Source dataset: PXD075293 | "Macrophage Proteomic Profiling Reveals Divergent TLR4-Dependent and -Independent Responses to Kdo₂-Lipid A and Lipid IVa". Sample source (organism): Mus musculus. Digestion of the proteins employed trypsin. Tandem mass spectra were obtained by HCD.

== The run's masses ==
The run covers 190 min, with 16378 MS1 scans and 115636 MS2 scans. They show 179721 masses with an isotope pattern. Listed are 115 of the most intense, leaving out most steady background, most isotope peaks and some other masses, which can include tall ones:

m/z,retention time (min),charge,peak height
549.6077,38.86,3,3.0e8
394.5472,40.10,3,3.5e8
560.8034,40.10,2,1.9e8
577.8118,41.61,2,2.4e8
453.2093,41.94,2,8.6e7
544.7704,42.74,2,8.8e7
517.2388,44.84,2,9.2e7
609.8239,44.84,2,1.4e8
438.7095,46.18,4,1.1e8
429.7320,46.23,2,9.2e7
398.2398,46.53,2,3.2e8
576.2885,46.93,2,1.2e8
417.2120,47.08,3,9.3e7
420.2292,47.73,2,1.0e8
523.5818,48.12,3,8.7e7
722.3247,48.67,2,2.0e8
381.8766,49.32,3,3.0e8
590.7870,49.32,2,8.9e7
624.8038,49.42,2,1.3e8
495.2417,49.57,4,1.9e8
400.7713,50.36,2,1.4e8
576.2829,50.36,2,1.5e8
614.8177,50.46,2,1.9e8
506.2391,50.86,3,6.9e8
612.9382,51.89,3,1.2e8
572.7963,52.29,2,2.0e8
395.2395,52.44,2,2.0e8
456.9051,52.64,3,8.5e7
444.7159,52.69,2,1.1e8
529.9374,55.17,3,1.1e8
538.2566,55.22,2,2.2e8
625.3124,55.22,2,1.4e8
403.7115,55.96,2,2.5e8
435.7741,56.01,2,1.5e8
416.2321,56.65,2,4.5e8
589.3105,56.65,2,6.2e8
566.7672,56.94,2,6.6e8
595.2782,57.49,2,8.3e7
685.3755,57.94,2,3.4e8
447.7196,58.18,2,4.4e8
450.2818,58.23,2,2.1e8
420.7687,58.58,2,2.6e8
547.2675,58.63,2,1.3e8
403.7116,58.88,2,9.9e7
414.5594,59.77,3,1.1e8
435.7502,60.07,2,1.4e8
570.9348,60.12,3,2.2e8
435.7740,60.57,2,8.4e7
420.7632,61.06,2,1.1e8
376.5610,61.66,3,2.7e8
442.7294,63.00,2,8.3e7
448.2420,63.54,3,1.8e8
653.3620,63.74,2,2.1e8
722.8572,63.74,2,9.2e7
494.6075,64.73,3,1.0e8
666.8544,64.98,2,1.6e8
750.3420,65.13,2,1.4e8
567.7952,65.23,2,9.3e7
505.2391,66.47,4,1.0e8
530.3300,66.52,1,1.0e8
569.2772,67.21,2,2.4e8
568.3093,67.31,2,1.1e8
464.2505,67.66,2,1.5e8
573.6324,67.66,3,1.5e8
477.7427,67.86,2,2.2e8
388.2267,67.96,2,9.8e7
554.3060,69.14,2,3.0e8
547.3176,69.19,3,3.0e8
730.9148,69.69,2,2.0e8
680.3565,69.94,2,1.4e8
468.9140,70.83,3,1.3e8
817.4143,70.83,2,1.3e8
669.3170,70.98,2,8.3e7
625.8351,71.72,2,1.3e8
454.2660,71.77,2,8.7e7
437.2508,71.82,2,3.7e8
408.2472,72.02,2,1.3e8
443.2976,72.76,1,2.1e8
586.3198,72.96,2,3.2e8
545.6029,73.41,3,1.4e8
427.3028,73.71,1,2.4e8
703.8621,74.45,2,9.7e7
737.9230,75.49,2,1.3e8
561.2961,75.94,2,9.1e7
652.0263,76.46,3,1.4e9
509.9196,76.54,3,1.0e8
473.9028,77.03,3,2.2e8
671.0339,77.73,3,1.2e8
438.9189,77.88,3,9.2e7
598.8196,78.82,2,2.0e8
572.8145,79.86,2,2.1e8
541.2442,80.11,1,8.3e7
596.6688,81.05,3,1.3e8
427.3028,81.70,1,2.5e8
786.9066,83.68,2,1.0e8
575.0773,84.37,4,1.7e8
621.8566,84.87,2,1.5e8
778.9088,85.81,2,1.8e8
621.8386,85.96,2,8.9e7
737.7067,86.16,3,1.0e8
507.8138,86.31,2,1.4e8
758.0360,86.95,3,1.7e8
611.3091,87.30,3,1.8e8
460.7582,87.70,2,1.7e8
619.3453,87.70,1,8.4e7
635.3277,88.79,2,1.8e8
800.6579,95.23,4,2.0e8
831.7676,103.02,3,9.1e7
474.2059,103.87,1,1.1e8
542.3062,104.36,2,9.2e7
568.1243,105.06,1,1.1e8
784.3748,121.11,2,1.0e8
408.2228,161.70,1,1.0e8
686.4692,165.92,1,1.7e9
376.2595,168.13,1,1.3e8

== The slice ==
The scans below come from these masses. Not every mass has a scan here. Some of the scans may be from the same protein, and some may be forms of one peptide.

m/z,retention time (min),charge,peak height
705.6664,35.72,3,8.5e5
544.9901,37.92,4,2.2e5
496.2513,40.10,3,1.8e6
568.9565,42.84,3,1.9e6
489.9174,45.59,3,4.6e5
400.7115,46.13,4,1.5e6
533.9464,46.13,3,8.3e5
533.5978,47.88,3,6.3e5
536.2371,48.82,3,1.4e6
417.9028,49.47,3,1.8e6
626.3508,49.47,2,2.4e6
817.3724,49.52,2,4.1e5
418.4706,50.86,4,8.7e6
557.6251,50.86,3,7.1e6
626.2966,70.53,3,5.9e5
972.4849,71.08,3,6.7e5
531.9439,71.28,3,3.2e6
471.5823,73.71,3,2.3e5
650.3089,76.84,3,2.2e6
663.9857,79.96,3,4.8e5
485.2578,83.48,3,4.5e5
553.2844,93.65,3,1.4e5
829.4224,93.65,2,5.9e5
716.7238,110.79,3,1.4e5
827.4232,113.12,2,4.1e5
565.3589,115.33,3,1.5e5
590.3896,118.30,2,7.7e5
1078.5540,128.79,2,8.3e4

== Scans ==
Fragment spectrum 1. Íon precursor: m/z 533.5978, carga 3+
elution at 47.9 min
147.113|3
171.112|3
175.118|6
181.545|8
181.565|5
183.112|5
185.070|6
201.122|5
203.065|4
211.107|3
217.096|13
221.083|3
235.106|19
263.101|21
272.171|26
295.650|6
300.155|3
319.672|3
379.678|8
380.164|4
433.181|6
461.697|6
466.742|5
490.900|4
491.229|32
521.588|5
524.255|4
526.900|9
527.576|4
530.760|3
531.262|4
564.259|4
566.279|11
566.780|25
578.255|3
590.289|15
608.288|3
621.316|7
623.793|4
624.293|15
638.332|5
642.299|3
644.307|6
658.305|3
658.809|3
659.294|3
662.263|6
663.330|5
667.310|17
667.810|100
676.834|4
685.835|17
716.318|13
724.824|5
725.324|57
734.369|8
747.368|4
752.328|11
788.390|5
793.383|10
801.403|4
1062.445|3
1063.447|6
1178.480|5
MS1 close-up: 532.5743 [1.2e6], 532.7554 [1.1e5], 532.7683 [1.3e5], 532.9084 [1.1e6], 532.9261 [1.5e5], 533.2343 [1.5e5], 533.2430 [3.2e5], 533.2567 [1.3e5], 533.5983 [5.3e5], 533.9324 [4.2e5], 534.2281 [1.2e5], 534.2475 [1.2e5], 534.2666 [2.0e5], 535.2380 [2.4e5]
Peak assignments: 734.37 -> y14^2+, 621.32 -> y5-NH3, 175.12 -> y1, 638.33 -> y5, 524.26 -> y4-NH3, 319.67 -> y5^2+
Peptide: MM(+15.99)LSGGAPLSPQTHR 0.55 or M(+15.99)MLSGGAPLSPQTHR 0.05
The site of the modification is ambiguous.
From: Long-chain-fatty-acid--CoA ligase 4 (Acsl4, Q9QUJ7), if the peptide is right

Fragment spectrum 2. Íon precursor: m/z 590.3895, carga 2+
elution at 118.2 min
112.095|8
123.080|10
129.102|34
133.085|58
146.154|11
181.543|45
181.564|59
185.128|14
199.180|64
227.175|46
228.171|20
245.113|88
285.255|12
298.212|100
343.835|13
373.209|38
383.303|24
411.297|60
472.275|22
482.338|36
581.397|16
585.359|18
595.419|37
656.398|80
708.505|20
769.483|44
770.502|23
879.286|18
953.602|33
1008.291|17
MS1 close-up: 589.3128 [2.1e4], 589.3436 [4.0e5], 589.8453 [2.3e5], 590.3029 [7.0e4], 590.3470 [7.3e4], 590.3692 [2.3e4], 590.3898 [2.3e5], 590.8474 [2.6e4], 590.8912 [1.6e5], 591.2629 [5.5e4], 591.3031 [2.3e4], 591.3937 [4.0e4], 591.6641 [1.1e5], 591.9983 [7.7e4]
Peak assignments: 298.21 -> b3, 245.11 -> y2, 656.40 -> y6, 199.18 -> a2, 411.30 -> b4, 227.18 -> b2, 769.48 -> y7, 373.21 -> y3, 595.42 -> b6, 953.60 -> y9, 383.30 -> a4, 472.28 -> y4, 708.51 -> b7, 228.17 -> int(VK), 585.36 -> y5, 185.13 -> int(LA)
Peptide: LLALLALVKPE 0.99
From: Proteasome activator complex subunit 2 (Psme2, P97372)

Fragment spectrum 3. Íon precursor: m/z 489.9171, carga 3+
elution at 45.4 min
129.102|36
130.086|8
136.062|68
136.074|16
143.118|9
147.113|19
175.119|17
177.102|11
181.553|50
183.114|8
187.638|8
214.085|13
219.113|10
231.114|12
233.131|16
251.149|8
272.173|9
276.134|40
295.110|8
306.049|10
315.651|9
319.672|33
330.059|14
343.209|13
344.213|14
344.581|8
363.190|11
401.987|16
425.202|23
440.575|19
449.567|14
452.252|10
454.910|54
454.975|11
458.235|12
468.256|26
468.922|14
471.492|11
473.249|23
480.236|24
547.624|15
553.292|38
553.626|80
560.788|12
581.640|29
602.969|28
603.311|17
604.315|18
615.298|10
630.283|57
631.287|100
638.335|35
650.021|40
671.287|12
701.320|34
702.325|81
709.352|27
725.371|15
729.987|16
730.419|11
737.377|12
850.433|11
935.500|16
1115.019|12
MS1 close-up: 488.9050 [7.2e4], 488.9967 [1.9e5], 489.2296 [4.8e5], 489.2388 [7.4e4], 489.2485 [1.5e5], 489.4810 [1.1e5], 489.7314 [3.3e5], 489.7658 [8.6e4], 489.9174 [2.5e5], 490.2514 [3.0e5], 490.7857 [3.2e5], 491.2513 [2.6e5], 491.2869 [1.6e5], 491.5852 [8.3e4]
Peak assignments: 630.28 -> b7, 638.34 -> y5, 319.67 -> y5^2+, 468.26 -> y8^2+, 604.32 -> y12^2+, 175.12 -> y1, 935.50 -> y8, 233.13 -> a2, 725.37 -> y6, 560.79 -> y11^2+, 363.19 -> y6^2+
Peptide: M(+15.99)LSGGAPLSPQTHR 0.99
From: Long-chain-fatty-acid--CoA ligase 4 (Acsl4, Q9QUJ7)

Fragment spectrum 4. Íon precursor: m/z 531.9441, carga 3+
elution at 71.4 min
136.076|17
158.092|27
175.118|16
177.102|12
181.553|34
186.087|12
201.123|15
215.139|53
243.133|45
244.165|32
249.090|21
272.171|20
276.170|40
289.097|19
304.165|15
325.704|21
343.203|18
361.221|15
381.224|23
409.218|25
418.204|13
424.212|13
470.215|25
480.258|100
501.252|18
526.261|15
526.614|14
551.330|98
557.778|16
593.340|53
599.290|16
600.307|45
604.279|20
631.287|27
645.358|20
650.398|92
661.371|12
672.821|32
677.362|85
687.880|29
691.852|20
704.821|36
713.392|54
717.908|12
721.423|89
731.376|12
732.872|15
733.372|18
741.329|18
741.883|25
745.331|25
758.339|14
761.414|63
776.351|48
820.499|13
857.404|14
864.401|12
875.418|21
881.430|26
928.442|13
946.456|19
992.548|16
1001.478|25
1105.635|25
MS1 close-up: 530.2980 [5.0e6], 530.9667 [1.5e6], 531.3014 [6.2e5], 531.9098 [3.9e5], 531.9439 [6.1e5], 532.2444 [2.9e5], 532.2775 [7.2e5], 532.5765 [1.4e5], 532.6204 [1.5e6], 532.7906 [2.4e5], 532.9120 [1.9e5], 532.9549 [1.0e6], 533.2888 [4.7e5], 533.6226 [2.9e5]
Peak assignments: 480.26 -> y4, 713.39 -> b6, 593.34 -> y5, 600.31 -> b5, 158.09 -> y1-NH3, 881.43 -> y7, 1001.48 -> b8, 409.22 -> y3, 501.25 -> b8^2+, 136.08 -> immonium Y, 557.78 -> b9^2+, 175.12 -> y1, 526.26 -> p-NH3^3+, 864.40 -> y7-NH3
Peptide: TNRDIIC(+57.02)QIAYAR 0.99
From: Large ribosomal subunit protein uL18 (Rpl5, P47962)

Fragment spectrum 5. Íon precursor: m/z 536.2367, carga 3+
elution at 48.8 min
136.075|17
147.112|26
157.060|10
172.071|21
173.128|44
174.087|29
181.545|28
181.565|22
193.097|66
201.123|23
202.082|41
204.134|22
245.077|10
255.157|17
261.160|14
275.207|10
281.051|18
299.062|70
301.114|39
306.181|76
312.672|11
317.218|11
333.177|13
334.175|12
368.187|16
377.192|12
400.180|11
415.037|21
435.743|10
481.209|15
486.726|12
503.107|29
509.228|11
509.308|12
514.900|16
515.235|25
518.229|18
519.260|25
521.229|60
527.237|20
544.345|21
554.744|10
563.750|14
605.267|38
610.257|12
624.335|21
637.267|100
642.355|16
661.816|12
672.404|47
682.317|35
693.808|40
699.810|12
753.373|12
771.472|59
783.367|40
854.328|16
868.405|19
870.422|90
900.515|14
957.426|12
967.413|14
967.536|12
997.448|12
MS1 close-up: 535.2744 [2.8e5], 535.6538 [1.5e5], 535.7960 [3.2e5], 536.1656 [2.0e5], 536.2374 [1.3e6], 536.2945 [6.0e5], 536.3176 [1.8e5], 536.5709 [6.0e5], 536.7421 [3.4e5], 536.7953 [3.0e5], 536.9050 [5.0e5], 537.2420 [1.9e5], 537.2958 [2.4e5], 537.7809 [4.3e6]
Peak assignments: 637.27 -> y10^2+, 306.18 -> a2, 193.10 -> a1, 693.81 -> y11^2+, 605.27 -> y10-CH4SO^2+, 147.11 -> y1, 515.24 -> p-CH4SO^3+ isotope, 624.34 -> y5, 868.41 -> y7, 136.08 -> immonium Y, 255.16 -> y4^2+, 854.33 -> b6, 368.19 -> y6-H2O^2+, 514.90 -> p-CH4SO^3+, 481.21 -> b3, 563.75 -> y9^2+, 334.18 -> b2, 509.31 -> y4, 997.45 -> y8, 753.37 -> y6, 377.19 -> y6^2+, 610.26 -> b4, 312.67 -> y5^2+, 554.74 -> y9-H2O^2+, 275.21 -> y2
Peptide: (+57.02)-YLM(+15.99)EEDEDAYKK 0.85
From: Large ribosomal subunit protein uL18 (Rpl5, P47962)

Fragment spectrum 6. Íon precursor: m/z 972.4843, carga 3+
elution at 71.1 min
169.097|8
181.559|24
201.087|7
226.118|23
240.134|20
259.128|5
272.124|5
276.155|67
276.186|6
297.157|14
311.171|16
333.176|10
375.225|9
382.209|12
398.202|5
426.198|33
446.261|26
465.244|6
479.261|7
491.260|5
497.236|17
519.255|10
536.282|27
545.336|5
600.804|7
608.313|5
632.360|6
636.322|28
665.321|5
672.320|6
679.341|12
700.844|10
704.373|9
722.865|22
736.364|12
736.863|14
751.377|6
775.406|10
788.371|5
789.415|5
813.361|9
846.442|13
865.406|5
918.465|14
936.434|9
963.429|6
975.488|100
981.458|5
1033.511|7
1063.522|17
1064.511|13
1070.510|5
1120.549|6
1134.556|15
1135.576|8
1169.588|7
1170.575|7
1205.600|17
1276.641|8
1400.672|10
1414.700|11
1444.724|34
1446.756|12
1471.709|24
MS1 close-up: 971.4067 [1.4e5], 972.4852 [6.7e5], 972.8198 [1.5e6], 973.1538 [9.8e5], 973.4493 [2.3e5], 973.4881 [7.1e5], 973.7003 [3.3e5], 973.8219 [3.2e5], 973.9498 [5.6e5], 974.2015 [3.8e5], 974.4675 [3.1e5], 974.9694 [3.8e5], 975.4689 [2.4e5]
Peak assignments: 975.49 -> b11, 276.16 -> y2, 1444.72 -> y15, 426.20 -> int(AEPQ), 536.28 -> b6, 446.26 -> y4, 1471.71 -> b16, 226.12 -> b2, 722.87 -> y15^2+, 240.13 -> int(APA), 1205.60 -> y12, 1063.52 -> y10, 497.24 -> int(PQAEA), 311.17 -> int(APAA), 1134.56 -> y11, 297.16 -> b3, 846.44 -> b10, 382.21 -> int(PAAAA), 1400.67 -> b15, 775.41 -> b9, 375.23 -> y3, 704.37 -> b8, 169.10 -> int(PA), 1276.64 -> y13, 479.26 -> int(PAAPAA), 201.09 -> int(AE), 632.36 -> y6, 465.24 -> b5, 545.34 -> y5, 259.13 -> y2-NH3, 272.12 -> int(AAE)
Peptide: (+57.02)-APAPAAPAAAEPQAEAPAAAASSEQSVAVKE 0.40
From: Brain acid soluble protein 1 (Basp1, Q91XV3), if the peptide is right

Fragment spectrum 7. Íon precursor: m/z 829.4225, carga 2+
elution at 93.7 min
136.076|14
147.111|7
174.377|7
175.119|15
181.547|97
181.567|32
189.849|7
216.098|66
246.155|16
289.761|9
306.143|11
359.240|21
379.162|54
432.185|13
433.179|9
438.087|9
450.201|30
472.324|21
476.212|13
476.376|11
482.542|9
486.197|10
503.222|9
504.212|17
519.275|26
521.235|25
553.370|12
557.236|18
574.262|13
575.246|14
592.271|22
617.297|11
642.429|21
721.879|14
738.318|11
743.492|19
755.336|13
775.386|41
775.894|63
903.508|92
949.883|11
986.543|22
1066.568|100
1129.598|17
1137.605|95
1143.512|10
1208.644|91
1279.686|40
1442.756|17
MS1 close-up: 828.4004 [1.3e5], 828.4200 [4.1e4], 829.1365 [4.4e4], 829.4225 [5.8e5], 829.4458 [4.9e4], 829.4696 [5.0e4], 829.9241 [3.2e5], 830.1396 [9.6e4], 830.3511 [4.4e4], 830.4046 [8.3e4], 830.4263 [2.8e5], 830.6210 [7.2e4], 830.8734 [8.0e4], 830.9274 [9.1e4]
Peak assignments: 1066.57 -> y9, 1137.61 -> y10, 903.51 -> y8, 1208.64 -> y11, 216.10 -> b2, 379.16 -> b3, 1279.69 -> y12, 450.20 -> b4, 521.24 -> b5, 592.27 -> b6, 642.43 -> y6, 359.24 -> y3, 472.32 -> y4, 1442.76 -> y13, 504.21 -> b5-NH3, 246.16 -> y2, 175.12 -> y1, 575.25 -> b6-NH3, 136.08 -> immonium Y, 721.88 -> y13^2+, 574.26 -> b6-H2O, 432.19 -> b4-H2O, 755.34 -> b7, 738.32 -> b7-NH3, 306.14 -> int(YAA), 503.22 -> b5-H2O
Peptide: TNYAAAYC(+57.02)TGLLLAR 0.99
From: Large ribosomal subunit protein uL18 (Rpl5, P47962)

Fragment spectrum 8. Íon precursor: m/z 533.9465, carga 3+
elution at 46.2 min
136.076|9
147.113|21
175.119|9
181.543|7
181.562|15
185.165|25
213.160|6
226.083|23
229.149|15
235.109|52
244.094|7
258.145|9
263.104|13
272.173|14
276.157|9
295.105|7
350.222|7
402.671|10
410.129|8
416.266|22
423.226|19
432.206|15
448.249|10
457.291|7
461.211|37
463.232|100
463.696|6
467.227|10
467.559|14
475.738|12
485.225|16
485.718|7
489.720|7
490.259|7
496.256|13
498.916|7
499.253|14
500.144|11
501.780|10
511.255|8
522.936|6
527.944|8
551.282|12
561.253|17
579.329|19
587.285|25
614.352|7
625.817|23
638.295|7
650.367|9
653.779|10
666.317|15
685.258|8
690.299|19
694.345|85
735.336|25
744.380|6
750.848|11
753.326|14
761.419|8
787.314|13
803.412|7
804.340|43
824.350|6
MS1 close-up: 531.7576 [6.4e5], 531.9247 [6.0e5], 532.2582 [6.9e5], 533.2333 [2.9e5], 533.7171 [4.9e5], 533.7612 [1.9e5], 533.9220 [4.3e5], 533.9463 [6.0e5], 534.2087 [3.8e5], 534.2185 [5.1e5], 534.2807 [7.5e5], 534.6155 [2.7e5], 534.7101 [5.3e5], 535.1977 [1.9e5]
Peak assignments: 463.23 -> y12^3+, 694.35 -> y12^2+, 185.17 -> a2, 625.82 -> y11^2+, 416.27 -> y4, 579.33 -> y5, 496.26 -> y13^3+, 475.74 -> b8^2+, 467.23 -> b8-NH3^2+, 175.12 -> y1, 136.08 -> immonium Y, 650.37 -> y6, 527.94 -> p-H2O^3+, 511.26 -> b9^2+, 350.22 -> b3, 213.16 -> b2
Peptide: LVHERDEAAYGALR 0.85
From: Proteasome activator complex subunit 2 (Psme2, P97372)

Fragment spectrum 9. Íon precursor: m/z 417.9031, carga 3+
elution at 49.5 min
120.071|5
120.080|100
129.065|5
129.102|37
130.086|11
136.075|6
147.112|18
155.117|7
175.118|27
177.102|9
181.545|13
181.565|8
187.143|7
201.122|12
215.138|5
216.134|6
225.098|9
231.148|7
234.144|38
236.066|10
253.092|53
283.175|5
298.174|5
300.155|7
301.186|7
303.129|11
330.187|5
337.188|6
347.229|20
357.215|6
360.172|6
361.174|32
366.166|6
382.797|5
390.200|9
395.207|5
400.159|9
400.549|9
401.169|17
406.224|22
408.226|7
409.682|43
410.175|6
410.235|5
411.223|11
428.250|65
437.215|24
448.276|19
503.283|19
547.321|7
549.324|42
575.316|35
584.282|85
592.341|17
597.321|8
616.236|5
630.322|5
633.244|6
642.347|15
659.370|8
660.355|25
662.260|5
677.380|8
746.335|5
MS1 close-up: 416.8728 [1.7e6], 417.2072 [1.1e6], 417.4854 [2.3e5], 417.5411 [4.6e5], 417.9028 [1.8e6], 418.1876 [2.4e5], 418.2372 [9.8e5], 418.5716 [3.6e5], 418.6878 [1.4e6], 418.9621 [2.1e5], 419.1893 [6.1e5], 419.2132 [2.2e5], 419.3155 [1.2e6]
Peak assignments: 120.08 -> immonium F, 428.25 -> b4, 549.32 -> y5, 234.14 -> y2, 129.10 -> y1-H2O, 575.32 -> b5, 660.36 -> y6-NH3, 347.23 -> y3, 448.28 -> y4, 147.11 -> y1, 411.22 -> b4-NH3, 130.09 -> y1-NH3, 659.37 -> y6-H2O, 677.38 -> y6, 547.32 -> a5, 300.16 -> int(VEA), 216.13 -> y2-H2O, 357.22 -> b3, 410.24 -> b4-H2O, 330.19 -> y6-H2O^2+
Peptide: KVEAFQTTISK 0.99
From: Proteasome activator complex subunit 2 (Psme2, P97372)

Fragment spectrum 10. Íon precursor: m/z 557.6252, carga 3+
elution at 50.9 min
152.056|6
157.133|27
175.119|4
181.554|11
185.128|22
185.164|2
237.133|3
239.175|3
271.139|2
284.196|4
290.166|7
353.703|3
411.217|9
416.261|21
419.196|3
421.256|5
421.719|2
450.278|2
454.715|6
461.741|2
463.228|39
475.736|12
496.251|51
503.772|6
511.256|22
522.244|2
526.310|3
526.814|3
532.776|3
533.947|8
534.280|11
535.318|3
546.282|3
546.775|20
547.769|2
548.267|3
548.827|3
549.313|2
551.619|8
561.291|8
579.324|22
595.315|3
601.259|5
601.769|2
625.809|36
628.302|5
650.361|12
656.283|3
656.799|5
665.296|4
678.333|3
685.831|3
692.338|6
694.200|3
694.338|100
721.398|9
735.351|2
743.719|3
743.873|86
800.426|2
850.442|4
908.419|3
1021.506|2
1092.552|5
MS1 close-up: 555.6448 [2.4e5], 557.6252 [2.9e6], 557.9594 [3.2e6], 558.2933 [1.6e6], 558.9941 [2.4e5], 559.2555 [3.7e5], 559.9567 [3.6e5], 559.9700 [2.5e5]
Compared with scan 8, the neutral mass is about 71.04 Da heavier. The peaks in common include scan 8's y1, y4, y5, y6, y11^2+, y12^2+, y12^3+ and y13^3+. Moved by the same mass, divided by the ion's charge: that scan's b2 to 284.20 (b3 here), b3 to 421.26 (b4 here), b8^2+ to 511.26 (b9^2+ here), b9^2+ to 546.78 (b10^2+ here).
Peak assignments: 694.34 -> y12^2+, 743.87 -> y13^2+, 496.25 -> y13^3+, 463.23 -> y12^3+, 625.81 -> y11^2+, 157.13 -> a2, 185.13 -> b2, 579.32 -> y5, 511.26 -> b9^2+, 416.26 -> y4, 546.78 -> b10^2+, 475.74 -> b8^2+, 650.36 -> y6, 534.28 -> y14^3+ isotope, 411.22 -> b7^2+, 721.40 -> y7, 551.62 -> p-H2O^3+, 533.95 -> y14^3+, 561.29 -> y10^2+, 290.17 -> y5^2+, 692.34 -> b13^2+, 628.30 -> b11^2+, 1092.55 -> b10, 421.26 -> b4, 850.44 -> y8, 175.12 -> y1, 284.20 -> b3, 237.13 -> int(VH), 353.70 -> b6^2+, 685.83 -> y12-NH3^2+, 1021.51 -> b9
Peptide: ALVHERDEAAYGALR 0.99
From: Proteasome activator complex subunit 2 (Psme2, P97372)

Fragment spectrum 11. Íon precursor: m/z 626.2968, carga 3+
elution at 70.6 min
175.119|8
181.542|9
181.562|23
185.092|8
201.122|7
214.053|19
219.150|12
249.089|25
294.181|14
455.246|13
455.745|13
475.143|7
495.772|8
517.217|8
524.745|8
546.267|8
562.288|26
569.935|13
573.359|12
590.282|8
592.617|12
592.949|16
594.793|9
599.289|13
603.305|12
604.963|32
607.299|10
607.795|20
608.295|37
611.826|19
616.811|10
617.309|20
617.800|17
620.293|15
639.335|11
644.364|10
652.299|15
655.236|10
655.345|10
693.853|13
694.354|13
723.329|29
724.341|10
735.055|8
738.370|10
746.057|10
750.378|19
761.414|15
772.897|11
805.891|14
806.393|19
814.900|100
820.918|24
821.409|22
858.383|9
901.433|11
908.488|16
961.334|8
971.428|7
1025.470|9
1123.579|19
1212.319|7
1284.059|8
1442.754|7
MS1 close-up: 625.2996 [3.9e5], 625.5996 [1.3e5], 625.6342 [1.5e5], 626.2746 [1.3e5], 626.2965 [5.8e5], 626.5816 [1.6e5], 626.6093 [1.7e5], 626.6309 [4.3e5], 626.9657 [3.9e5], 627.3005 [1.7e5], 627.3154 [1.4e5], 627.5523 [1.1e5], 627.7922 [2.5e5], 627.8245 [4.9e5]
Peak assignments: 814.90 -> y13^2+, 604.96 -> p-CH4SO^3+, 562.29 -> y9^2+, 249.09 -> b2, 1123.58 -> y9, 806.39 -> y13-NH3^2+, 750.38 -> y12^2+, 611.83 -> y10^2+, 908.49 -> y7, 592.95 -> y14^3+ isotope, 620.29 -> p-H2O^3+, 761.41 -> y6, 805.89 -> y13-H2O^2+, 592.62 -> y14^3+, 603.31 -> y10-NH3^2+, 655.24 -> b5, 185.09 -> b2-CH4SO, 175.12 -> y1, 475.14 -> b4-NH3
Peptide: TM(+15.99)ENYVSQFSEIKER 0.99
From: Bridging integrator 2 (Bin2, D3Z6Q9)

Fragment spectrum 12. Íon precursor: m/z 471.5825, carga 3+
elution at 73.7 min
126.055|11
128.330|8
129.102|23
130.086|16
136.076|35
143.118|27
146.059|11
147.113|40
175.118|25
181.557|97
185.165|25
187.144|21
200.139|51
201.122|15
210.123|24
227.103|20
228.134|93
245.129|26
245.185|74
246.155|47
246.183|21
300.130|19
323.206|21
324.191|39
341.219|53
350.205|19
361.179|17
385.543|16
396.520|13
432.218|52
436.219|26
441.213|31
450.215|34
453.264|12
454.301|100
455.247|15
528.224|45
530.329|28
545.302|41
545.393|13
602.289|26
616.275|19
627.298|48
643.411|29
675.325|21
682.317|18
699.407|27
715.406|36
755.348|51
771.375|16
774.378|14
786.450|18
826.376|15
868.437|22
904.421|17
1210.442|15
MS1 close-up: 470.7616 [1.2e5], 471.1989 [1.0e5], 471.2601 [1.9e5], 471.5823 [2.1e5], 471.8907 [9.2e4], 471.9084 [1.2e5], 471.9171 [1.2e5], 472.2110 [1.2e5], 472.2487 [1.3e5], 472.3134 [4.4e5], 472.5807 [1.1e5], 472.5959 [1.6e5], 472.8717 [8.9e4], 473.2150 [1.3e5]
Peak assignments: 228.13 -> int(VAG), 341.22 -> int(VAGL), 432.22 -> y4, 755.35 -> b8, 627.30 -> b6, 246.16 -> y2, 528.22 -> b5, 545.30 -> y5, 715.41 -> y7, 175.12 -> y1, 868.44 -> b9, 786.45 -> y8, 361.18 -> y3
Peptide: H(+15.99)VGM(+15.99)AVAGLLADAR 0.70
From: Proteasome subunit alpha type-3 (Psma3, O70435), if the peptide is right

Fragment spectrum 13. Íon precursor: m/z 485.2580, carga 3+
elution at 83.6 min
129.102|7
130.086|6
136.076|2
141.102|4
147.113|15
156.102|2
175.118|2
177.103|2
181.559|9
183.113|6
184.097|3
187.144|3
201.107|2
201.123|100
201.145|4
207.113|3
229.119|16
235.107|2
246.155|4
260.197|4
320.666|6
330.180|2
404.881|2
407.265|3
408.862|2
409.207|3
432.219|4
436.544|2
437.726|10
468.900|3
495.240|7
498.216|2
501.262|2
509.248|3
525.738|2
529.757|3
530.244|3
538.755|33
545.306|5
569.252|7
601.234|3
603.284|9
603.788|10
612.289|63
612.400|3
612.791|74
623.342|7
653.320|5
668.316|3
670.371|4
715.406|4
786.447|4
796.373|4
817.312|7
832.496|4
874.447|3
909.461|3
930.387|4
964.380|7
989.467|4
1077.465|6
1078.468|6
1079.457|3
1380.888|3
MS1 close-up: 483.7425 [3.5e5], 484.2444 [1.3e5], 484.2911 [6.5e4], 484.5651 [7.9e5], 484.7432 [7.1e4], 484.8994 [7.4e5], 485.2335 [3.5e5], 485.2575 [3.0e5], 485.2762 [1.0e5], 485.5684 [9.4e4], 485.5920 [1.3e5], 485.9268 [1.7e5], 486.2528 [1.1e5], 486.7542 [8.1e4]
Peak assignments: 569.25 -> b5, 545.31 -> y5, 246.16 -> y2, 786.45 -> y8, 796.37 -> b8, 715.41 -> y7, 432.22 -> y4, 668.32 -> b6, 909.46 -> b9, 175.12 -> y1, 498.22 -> b4
Peptide: (+57.02)-HVGM(+15.99)AVAGLLADAR 0.35
From: Proteasome subunit alpha type-3 (Psma3, O70435), if the peptide is right

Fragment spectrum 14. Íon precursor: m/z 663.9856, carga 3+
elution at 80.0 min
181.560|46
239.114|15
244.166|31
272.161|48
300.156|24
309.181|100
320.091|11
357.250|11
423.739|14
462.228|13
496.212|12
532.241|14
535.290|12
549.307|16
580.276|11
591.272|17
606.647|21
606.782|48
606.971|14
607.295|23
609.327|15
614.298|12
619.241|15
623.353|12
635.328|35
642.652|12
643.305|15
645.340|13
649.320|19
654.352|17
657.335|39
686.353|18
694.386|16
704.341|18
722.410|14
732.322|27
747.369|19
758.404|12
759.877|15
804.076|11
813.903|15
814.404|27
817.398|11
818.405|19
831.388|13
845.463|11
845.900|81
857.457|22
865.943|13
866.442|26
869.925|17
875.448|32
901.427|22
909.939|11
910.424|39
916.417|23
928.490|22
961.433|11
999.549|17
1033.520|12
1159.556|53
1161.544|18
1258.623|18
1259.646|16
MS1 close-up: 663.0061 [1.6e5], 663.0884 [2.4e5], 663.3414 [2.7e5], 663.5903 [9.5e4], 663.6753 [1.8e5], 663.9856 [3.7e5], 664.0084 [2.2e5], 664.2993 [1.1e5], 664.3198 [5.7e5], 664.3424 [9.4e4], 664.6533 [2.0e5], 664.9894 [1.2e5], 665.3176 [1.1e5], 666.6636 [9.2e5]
Peak assignments: 845.90 -> y15^2+, 1159.56 -> y10, 272.16 -> a2, 910.42 -> y16^2+, 244.17 -> y2, 732.32 -> b6, 814.40 -> y15-CH4SO^2+ isotope, 300.16 -> b2, 857.46 -> y7, 928.49 -> y8, 901.43 -> y16-H2O^2+, 686.35 -> y12^2+, 1258.62 -> y11, 694.39 -> y6, 759.88 -> y13^2+, 619.24 -> b5, 813.90 -> y15-CH4SO^2+, 831.39 -> b7, 623.35 -> y5, 642.65 -> p-CH4SO^3+, 320.09 -> int(GDM(+15.99)), 580.28 -> y10^2+, 817.40 -> y14^2+, 357.25 -> y3
Peptide: (+57.02)-IEGDM(+15.99)IVC(+57.02)AAYAHELPK 0.65 or IE(+57.02)GDM(+15.99)IVC(+57.02)AAYAHELPK 0.05
The site of the modification is ambiguous.
From: Large ribosomal subunit protein uL18 (Rpl5, P47962), if the peptide is right

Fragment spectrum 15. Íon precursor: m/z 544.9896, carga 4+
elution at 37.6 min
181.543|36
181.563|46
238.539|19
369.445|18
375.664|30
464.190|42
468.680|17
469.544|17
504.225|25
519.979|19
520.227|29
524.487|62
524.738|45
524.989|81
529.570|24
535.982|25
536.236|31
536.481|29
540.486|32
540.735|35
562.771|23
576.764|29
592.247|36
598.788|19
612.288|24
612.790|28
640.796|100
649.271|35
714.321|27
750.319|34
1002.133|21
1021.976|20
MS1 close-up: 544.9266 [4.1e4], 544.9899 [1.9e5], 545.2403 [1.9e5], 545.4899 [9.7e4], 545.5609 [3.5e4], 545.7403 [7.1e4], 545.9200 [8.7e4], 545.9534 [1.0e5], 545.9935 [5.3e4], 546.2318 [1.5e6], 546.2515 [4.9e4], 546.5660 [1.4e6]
Peak assignments: 640.80 -> b12^2+, 464.19 -> y3, 592.25 -> y4, 540.74 -> p-NH3^4+, 649.27 -> y5, 750.32 -> y6, 540.49 -> p-H2O^4+, 375.66 -> y6^2+, 520.23 -> b9^2+, 576.76 -> b10^2+, 612.79 -> b11^2+ isotope, 714.32 -> b13^2+, 612.29 -> b11^2+, 468.68 -> y8-H2O^2+
Peptide: GVM(+31.99)MHHSNLIAGM(+15.99)TGQC(+57.02)ER 0.20 or GVMM(+31.99)HHSNLIAGM(+15.99)TGQC(+57.02)ER 0.20
The site of the modification is ambiguous.
From: Long-chain-fatty-acid--CoA ligase 4 (Acsl4, Q9QUJ7), if the peptide is right

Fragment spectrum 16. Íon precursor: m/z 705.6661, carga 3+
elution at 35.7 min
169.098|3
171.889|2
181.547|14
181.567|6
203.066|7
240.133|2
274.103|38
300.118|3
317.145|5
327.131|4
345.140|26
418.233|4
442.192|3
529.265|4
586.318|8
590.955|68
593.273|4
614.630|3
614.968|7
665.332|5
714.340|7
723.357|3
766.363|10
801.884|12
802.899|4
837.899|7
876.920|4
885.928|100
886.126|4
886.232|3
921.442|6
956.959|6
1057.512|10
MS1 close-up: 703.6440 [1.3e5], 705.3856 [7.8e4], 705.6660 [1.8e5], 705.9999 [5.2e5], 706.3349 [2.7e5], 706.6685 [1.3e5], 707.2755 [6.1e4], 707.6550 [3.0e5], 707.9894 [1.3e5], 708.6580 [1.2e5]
Peak assignments: 885.93 -> y18^2+, 274.10 -> b3, 345.14 -> b4, 801.88 -> y16^2+, 766.36 -> y15^2+, 1057.51 -> y11, 586.32 -> y6, 714.34 -> y14-NH3^2+, 203.07 -> b2, 921.44 -> y19^2+, 956.96 -> y20^2+, 665.33 -> y13^2+, 317.15 -> a4, 327.13 -> b4-H2O, 418.23 -> y4, 876.92 -> y18-H2O^2+, 529.27 -> y11^2+, 442.19 -> b5, 614.63 -> y19^3+, 169.10 -> int(AP), 240.13 -> int(AAP)
Peptide: SDAAPAASDSK(+57.02)PSSAEPAPSSK 0.35
From: Brain acid soluble protein 1 (Basp1, Q91XV3), if the peptide is right

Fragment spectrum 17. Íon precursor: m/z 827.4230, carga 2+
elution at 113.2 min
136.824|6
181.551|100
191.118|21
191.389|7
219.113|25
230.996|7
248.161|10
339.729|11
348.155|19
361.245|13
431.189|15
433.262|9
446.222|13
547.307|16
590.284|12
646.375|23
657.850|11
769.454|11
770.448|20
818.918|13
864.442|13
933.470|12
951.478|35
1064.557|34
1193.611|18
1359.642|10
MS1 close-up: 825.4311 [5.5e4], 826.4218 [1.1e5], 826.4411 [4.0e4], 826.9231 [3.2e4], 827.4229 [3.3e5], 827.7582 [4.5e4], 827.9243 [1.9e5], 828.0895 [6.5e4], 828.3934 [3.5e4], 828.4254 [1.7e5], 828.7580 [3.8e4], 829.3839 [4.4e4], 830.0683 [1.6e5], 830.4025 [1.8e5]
Peak assignments: 951.48 -> y8, 1064.56 -> y9, 219.11 -> b2, 646.38 -> y6, 191.12 -> a2, 348.16 -> b3, 1193.61 -> y10, 547.31 -> y5, 864.44 -> y7, 361.25 -> y3, 818.92 -> p-NH3^2+, 933.47 -> y8-H2O, 590.28 -> b5, 248.16 -> y2
Peptide: AFELELSW(+31.99)VGELTK 0.90
From: Proteasome subunit alpha type-3 (Psma3, O70435)

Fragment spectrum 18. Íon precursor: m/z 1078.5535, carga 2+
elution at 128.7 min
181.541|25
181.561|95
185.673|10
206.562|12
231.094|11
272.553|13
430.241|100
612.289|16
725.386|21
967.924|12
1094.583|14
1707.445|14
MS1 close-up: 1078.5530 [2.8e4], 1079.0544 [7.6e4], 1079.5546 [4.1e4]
Peak assignments: 430.24 -> y4, 725.39 -> b6, 612.29 -> b5, 1094.58 -> b9
Peptide: (+42.01)-AELQQLQQLQEFDIPTGR 0.60
From: ABI gene family member 3 (Abi3, Q8BYZ1), if the peptide is right

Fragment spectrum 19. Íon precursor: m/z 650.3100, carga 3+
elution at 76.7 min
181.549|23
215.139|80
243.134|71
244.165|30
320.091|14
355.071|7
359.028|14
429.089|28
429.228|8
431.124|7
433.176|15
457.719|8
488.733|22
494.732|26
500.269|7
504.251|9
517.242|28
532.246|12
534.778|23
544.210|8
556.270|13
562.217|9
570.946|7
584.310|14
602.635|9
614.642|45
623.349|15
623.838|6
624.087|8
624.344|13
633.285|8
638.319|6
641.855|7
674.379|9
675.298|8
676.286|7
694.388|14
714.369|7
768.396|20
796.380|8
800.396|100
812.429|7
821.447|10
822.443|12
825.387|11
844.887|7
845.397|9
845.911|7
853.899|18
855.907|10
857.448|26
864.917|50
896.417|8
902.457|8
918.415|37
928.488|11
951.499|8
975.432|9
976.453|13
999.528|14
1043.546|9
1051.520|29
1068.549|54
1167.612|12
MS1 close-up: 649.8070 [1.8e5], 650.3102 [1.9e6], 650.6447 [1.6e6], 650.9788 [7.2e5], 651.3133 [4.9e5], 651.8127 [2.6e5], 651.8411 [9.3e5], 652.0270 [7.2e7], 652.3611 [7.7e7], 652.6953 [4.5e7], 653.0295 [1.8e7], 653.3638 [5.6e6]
Peak assignments: 215.14 -> a2, 243.13 -> b2, 918.42 -> y16^2+, 244.17 -> y2, 857.45 -> y7, 853.90 -> y15^2+, 623.35 -> y5, 694.39 -> y6, 999.53 -> y9, 928.49 -> y8, 825.39 -> y14^2+, 429.23 -> y7^2+, 500.27 -> y9^2+, 844.89 -> y15-H2O^2+
Peptide: IEGDM(+31.99)IVC(+57.02)AAYAHELPK 0.85
From: Large ribosomal subunit protein uL18 (Rpl5, P47962)

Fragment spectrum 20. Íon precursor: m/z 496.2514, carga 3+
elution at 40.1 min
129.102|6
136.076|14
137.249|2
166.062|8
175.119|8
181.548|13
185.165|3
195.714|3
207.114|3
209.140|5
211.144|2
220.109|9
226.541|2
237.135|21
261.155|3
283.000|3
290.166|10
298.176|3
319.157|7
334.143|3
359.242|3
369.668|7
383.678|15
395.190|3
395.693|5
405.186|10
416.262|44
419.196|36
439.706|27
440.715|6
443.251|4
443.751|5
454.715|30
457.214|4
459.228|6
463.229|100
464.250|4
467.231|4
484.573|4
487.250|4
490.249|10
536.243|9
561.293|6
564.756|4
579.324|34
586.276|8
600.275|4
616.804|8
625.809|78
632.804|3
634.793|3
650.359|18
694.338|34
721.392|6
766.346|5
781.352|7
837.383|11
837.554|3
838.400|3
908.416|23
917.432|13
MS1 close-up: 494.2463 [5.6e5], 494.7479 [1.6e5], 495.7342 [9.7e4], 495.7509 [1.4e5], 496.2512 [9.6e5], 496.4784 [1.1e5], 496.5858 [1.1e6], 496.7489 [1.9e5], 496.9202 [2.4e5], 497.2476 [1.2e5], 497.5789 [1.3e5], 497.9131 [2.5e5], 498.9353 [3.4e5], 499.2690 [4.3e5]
Compared with scan 8, the neutral mass is about 113.09 Da lighter. The peaks in common include scan 8's y1, y4, y5, y6, y11^2+, y12^2+ and y12^3+. Shifted by that mass, divided by the ion's charge: that scan's b3 to 237.14 (b2 here), b8^2+ to 419.20 (b7^2+ here), b9^2+ to 454.72 (b8^2+ here).
Peak assignments: 463.23 -> y12^3+, 625.81 -> y11^2+, 416.26 -> y4, 419.20 -> b7^2+, 579.32 -> y5, 694.34 -> y12^2+, 454.72 -> b8^2+, 908.42 -> b8, 237.14 -> b2, 650.36 -> y6, 383.68 -> b6^2+, 136.08 -> immonium Y, 837.38 -> b7, 490.25 -> p-H2O^3+, 290.17 -> y5^2+, 536.24 -> b9^2+, 175.12 -> y1, 616.80 -> y11-H2O^2+, 319.16 -> b5^2+, 561.29 -> y10^2+, 721.39 -> y7, 766.35 -> b6, 209.14 -> a2, 600.28 -> b11^2+, 564.76 -> b10^2+, 359.24 -> y3
Peptide: VHERDEAAYGALR 0.99
From: Proteasome activator complex subunit 2 (Psme2, P97372)

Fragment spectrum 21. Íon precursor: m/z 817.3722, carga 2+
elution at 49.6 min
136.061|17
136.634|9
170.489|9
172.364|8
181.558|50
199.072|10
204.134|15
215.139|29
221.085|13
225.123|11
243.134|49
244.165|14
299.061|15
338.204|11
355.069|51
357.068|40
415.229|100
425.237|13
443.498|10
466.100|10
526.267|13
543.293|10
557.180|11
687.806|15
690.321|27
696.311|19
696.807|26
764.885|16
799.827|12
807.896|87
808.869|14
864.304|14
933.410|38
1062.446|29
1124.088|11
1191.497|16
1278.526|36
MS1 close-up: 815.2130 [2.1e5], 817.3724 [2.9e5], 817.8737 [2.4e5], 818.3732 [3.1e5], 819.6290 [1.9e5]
Peak assignments: 415.23 -> y4, 243.13 -> b2, 933.41 -> y8, 1278.53 -> y11, 215.14 -> a2, 1062.45 -> y9, 690.32 -> y6, 696.81 -> y12^2+ isotope, 696.31 -> y12^2+, 1191.50 -> y10, 204.13 -> y2, 425.24 -> b4-H2O, 526.27 -> y5-NH3, 225.12 -> b2-H2O, 338.20 -> b3-H2O, 543.29 -> y5
Peptide: EILSEENEM(+15.99)QPNGK 0.99
From: Long-chain-fatty-acid--CoA ligase 4 (Acsl4, Q9QUJ7)

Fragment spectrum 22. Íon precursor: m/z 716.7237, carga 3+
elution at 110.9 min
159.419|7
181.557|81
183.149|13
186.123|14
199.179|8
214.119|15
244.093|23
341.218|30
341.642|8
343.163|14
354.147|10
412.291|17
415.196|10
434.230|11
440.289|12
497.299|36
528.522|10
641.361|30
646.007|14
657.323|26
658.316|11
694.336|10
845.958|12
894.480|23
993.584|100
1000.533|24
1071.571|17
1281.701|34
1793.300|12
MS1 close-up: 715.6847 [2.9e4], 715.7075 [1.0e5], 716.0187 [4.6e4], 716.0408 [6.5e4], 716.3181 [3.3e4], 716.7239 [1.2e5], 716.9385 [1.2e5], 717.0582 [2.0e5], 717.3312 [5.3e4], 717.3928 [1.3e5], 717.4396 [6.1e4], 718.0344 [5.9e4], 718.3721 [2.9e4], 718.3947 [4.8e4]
Peak assignments: 1281.70 -> y12, 641.36 -> y12^2+, 657.32 -> b6, 1000.53 -> y9, 244.09 -> b2, 1071.57 -> y10, 343.16 -> b3
Peptide: NEVSLNPLPLATEEGNPLLK 0.90
From: Amino acid transporter (Slc1a5, Q5U647)

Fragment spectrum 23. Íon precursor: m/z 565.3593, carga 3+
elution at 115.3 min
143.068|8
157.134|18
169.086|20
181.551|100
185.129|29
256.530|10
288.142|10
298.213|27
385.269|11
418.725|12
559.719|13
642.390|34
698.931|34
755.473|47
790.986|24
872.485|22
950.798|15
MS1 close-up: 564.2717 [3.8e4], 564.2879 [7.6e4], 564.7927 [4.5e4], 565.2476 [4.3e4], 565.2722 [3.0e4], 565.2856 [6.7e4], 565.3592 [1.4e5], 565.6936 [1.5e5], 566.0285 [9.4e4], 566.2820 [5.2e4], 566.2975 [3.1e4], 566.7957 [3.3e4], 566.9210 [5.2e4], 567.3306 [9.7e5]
Peak assignments: 755.47 -> y13^2+, 642.39 -> y11^2+, 698.93 -> y12^2+, 185.13 -> b2, 298.21 -> b3, 790.99 -> y14^2+, 872.49 -> y7, 157.13 -> a2
Peptide: LALLALVKPEVWTLK 0.90
From: Proteasome activator complex subunit 2 (Psme2, P97372)

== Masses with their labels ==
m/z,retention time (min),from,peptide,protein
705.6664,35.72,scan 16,SDAAPAASDSK(+57.02)PSSAEPAPSSK (only a guess),"Basp1, if the peptide is right"
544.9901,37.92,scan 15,GVM(+31.99)MHHSNLIAGM(+15.99)TGQC(+57.02)ER (only a guess),"Acsl4, if the peptide is right"
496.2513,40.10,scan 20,VHERDEAAYGALR,Psme2
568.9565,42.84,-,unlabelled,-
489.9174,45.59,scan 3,M(+15.99)LSGGAPLSPQTHR,Acsl4
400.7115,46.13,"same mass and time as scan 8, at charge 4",LVHERDEAAYGALR,Psme2
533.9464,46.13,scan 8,LVHERDEAAYGALR,Psme2
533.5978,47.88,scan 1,MM(+15.99)LSGGAPLSPQTHR (uncertain),"Acsl4, if the peptide is right"
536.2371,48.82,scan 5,(+57.02)-YLM(+15.99)EEDEDAYKK,Rpl5
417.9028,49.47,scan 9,KVEAFQTTISK,Psme2
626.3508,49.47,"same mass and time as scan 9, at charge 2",KVEAFQTTISK,Psme2
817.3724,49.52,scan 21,EILSEENEM(+15.99)QPNGK,Acsl4
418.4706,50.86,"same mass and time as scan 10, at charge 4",ALVHERDEAAYGALR,Psme2
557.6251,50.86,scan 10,ALVHERDEAAYGALR,Psme2
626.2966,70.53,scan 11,TM(+15.99)ENYVSQFSEIKER,Bin2
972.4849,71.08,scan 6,(+57.02)-APAPAAPAAAEPQAEAPAAAASSEQSVAVKE (only a guess),"Basp1, if the peptide is right"
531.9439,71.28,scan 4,TNRDIIC(+57.02)QIAYAR,Rpl5
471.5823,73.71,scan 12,H(+15.99)VGM(+15.99)AVAGLLADAR (uncertain),"Psma3, if the peptide is right"
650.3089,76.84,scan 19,IEGDM(+31.99)IVC(+57.02)AAYAHELPK,Rpl5
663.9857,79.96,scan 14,(+57.02)-IEGDM(+15.99)IVC(+57.02)AAYAHELPK (uncertain),"Rpl5, if the peptide is right"
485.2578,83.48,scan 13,(+57.02)-HVGM(+15.99)AVAGLLADAR (only a guess),"Psma3, if the peptide is right"
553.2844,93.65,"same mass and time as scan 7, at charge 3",TNYAAAYC(+57.02)TGLLLAR,Rpl5
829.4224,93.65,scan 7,TNYAAAYC(+57.02)TGLLLAR,Rpl5
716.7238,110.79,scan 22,NEVSLNPLPLATEEGNPLLK,Slc1a5
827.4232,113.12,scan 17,AFELELSW(+31.99)VGELTK,Psma3
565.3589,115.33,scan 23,LALLALVKPEVWTLK,Psme2
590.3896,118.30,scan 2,LLALLALVKPE,Psme2
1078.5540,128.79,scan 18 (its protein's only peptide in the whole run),(+42.01)-AELQQLQQLQEFDIPTGR (uncertain),"Abi3, if the peptide is right (rests on one peptide)"

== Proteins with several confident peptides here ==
- Scans 2, 8, 9, 10, 20 and 23: 6 peptides of Proteasome activator complex subunit 2 (Psme2, P97372). These scans cover residues 100-115, 156-166 and 189-203 of its 239 residues.
- Scans 3 and 21: 2 peptides of Long-chain-fatty-acid--CoA ligase 4 (Acsl4, Q9QUJ7). These scans cover residues 100-113 and 439-452 of its 711 residues. Scans 1 and 15 may belong here too.
- Scans 4, 5, 7 and 19: 4 peptides of Large ribosomal subunit protein uL18 (Rpl5, P47962). These scans cover residues 56-85, 93-107 and 210-221 of its 297 residues. Scan 14 may belong here too.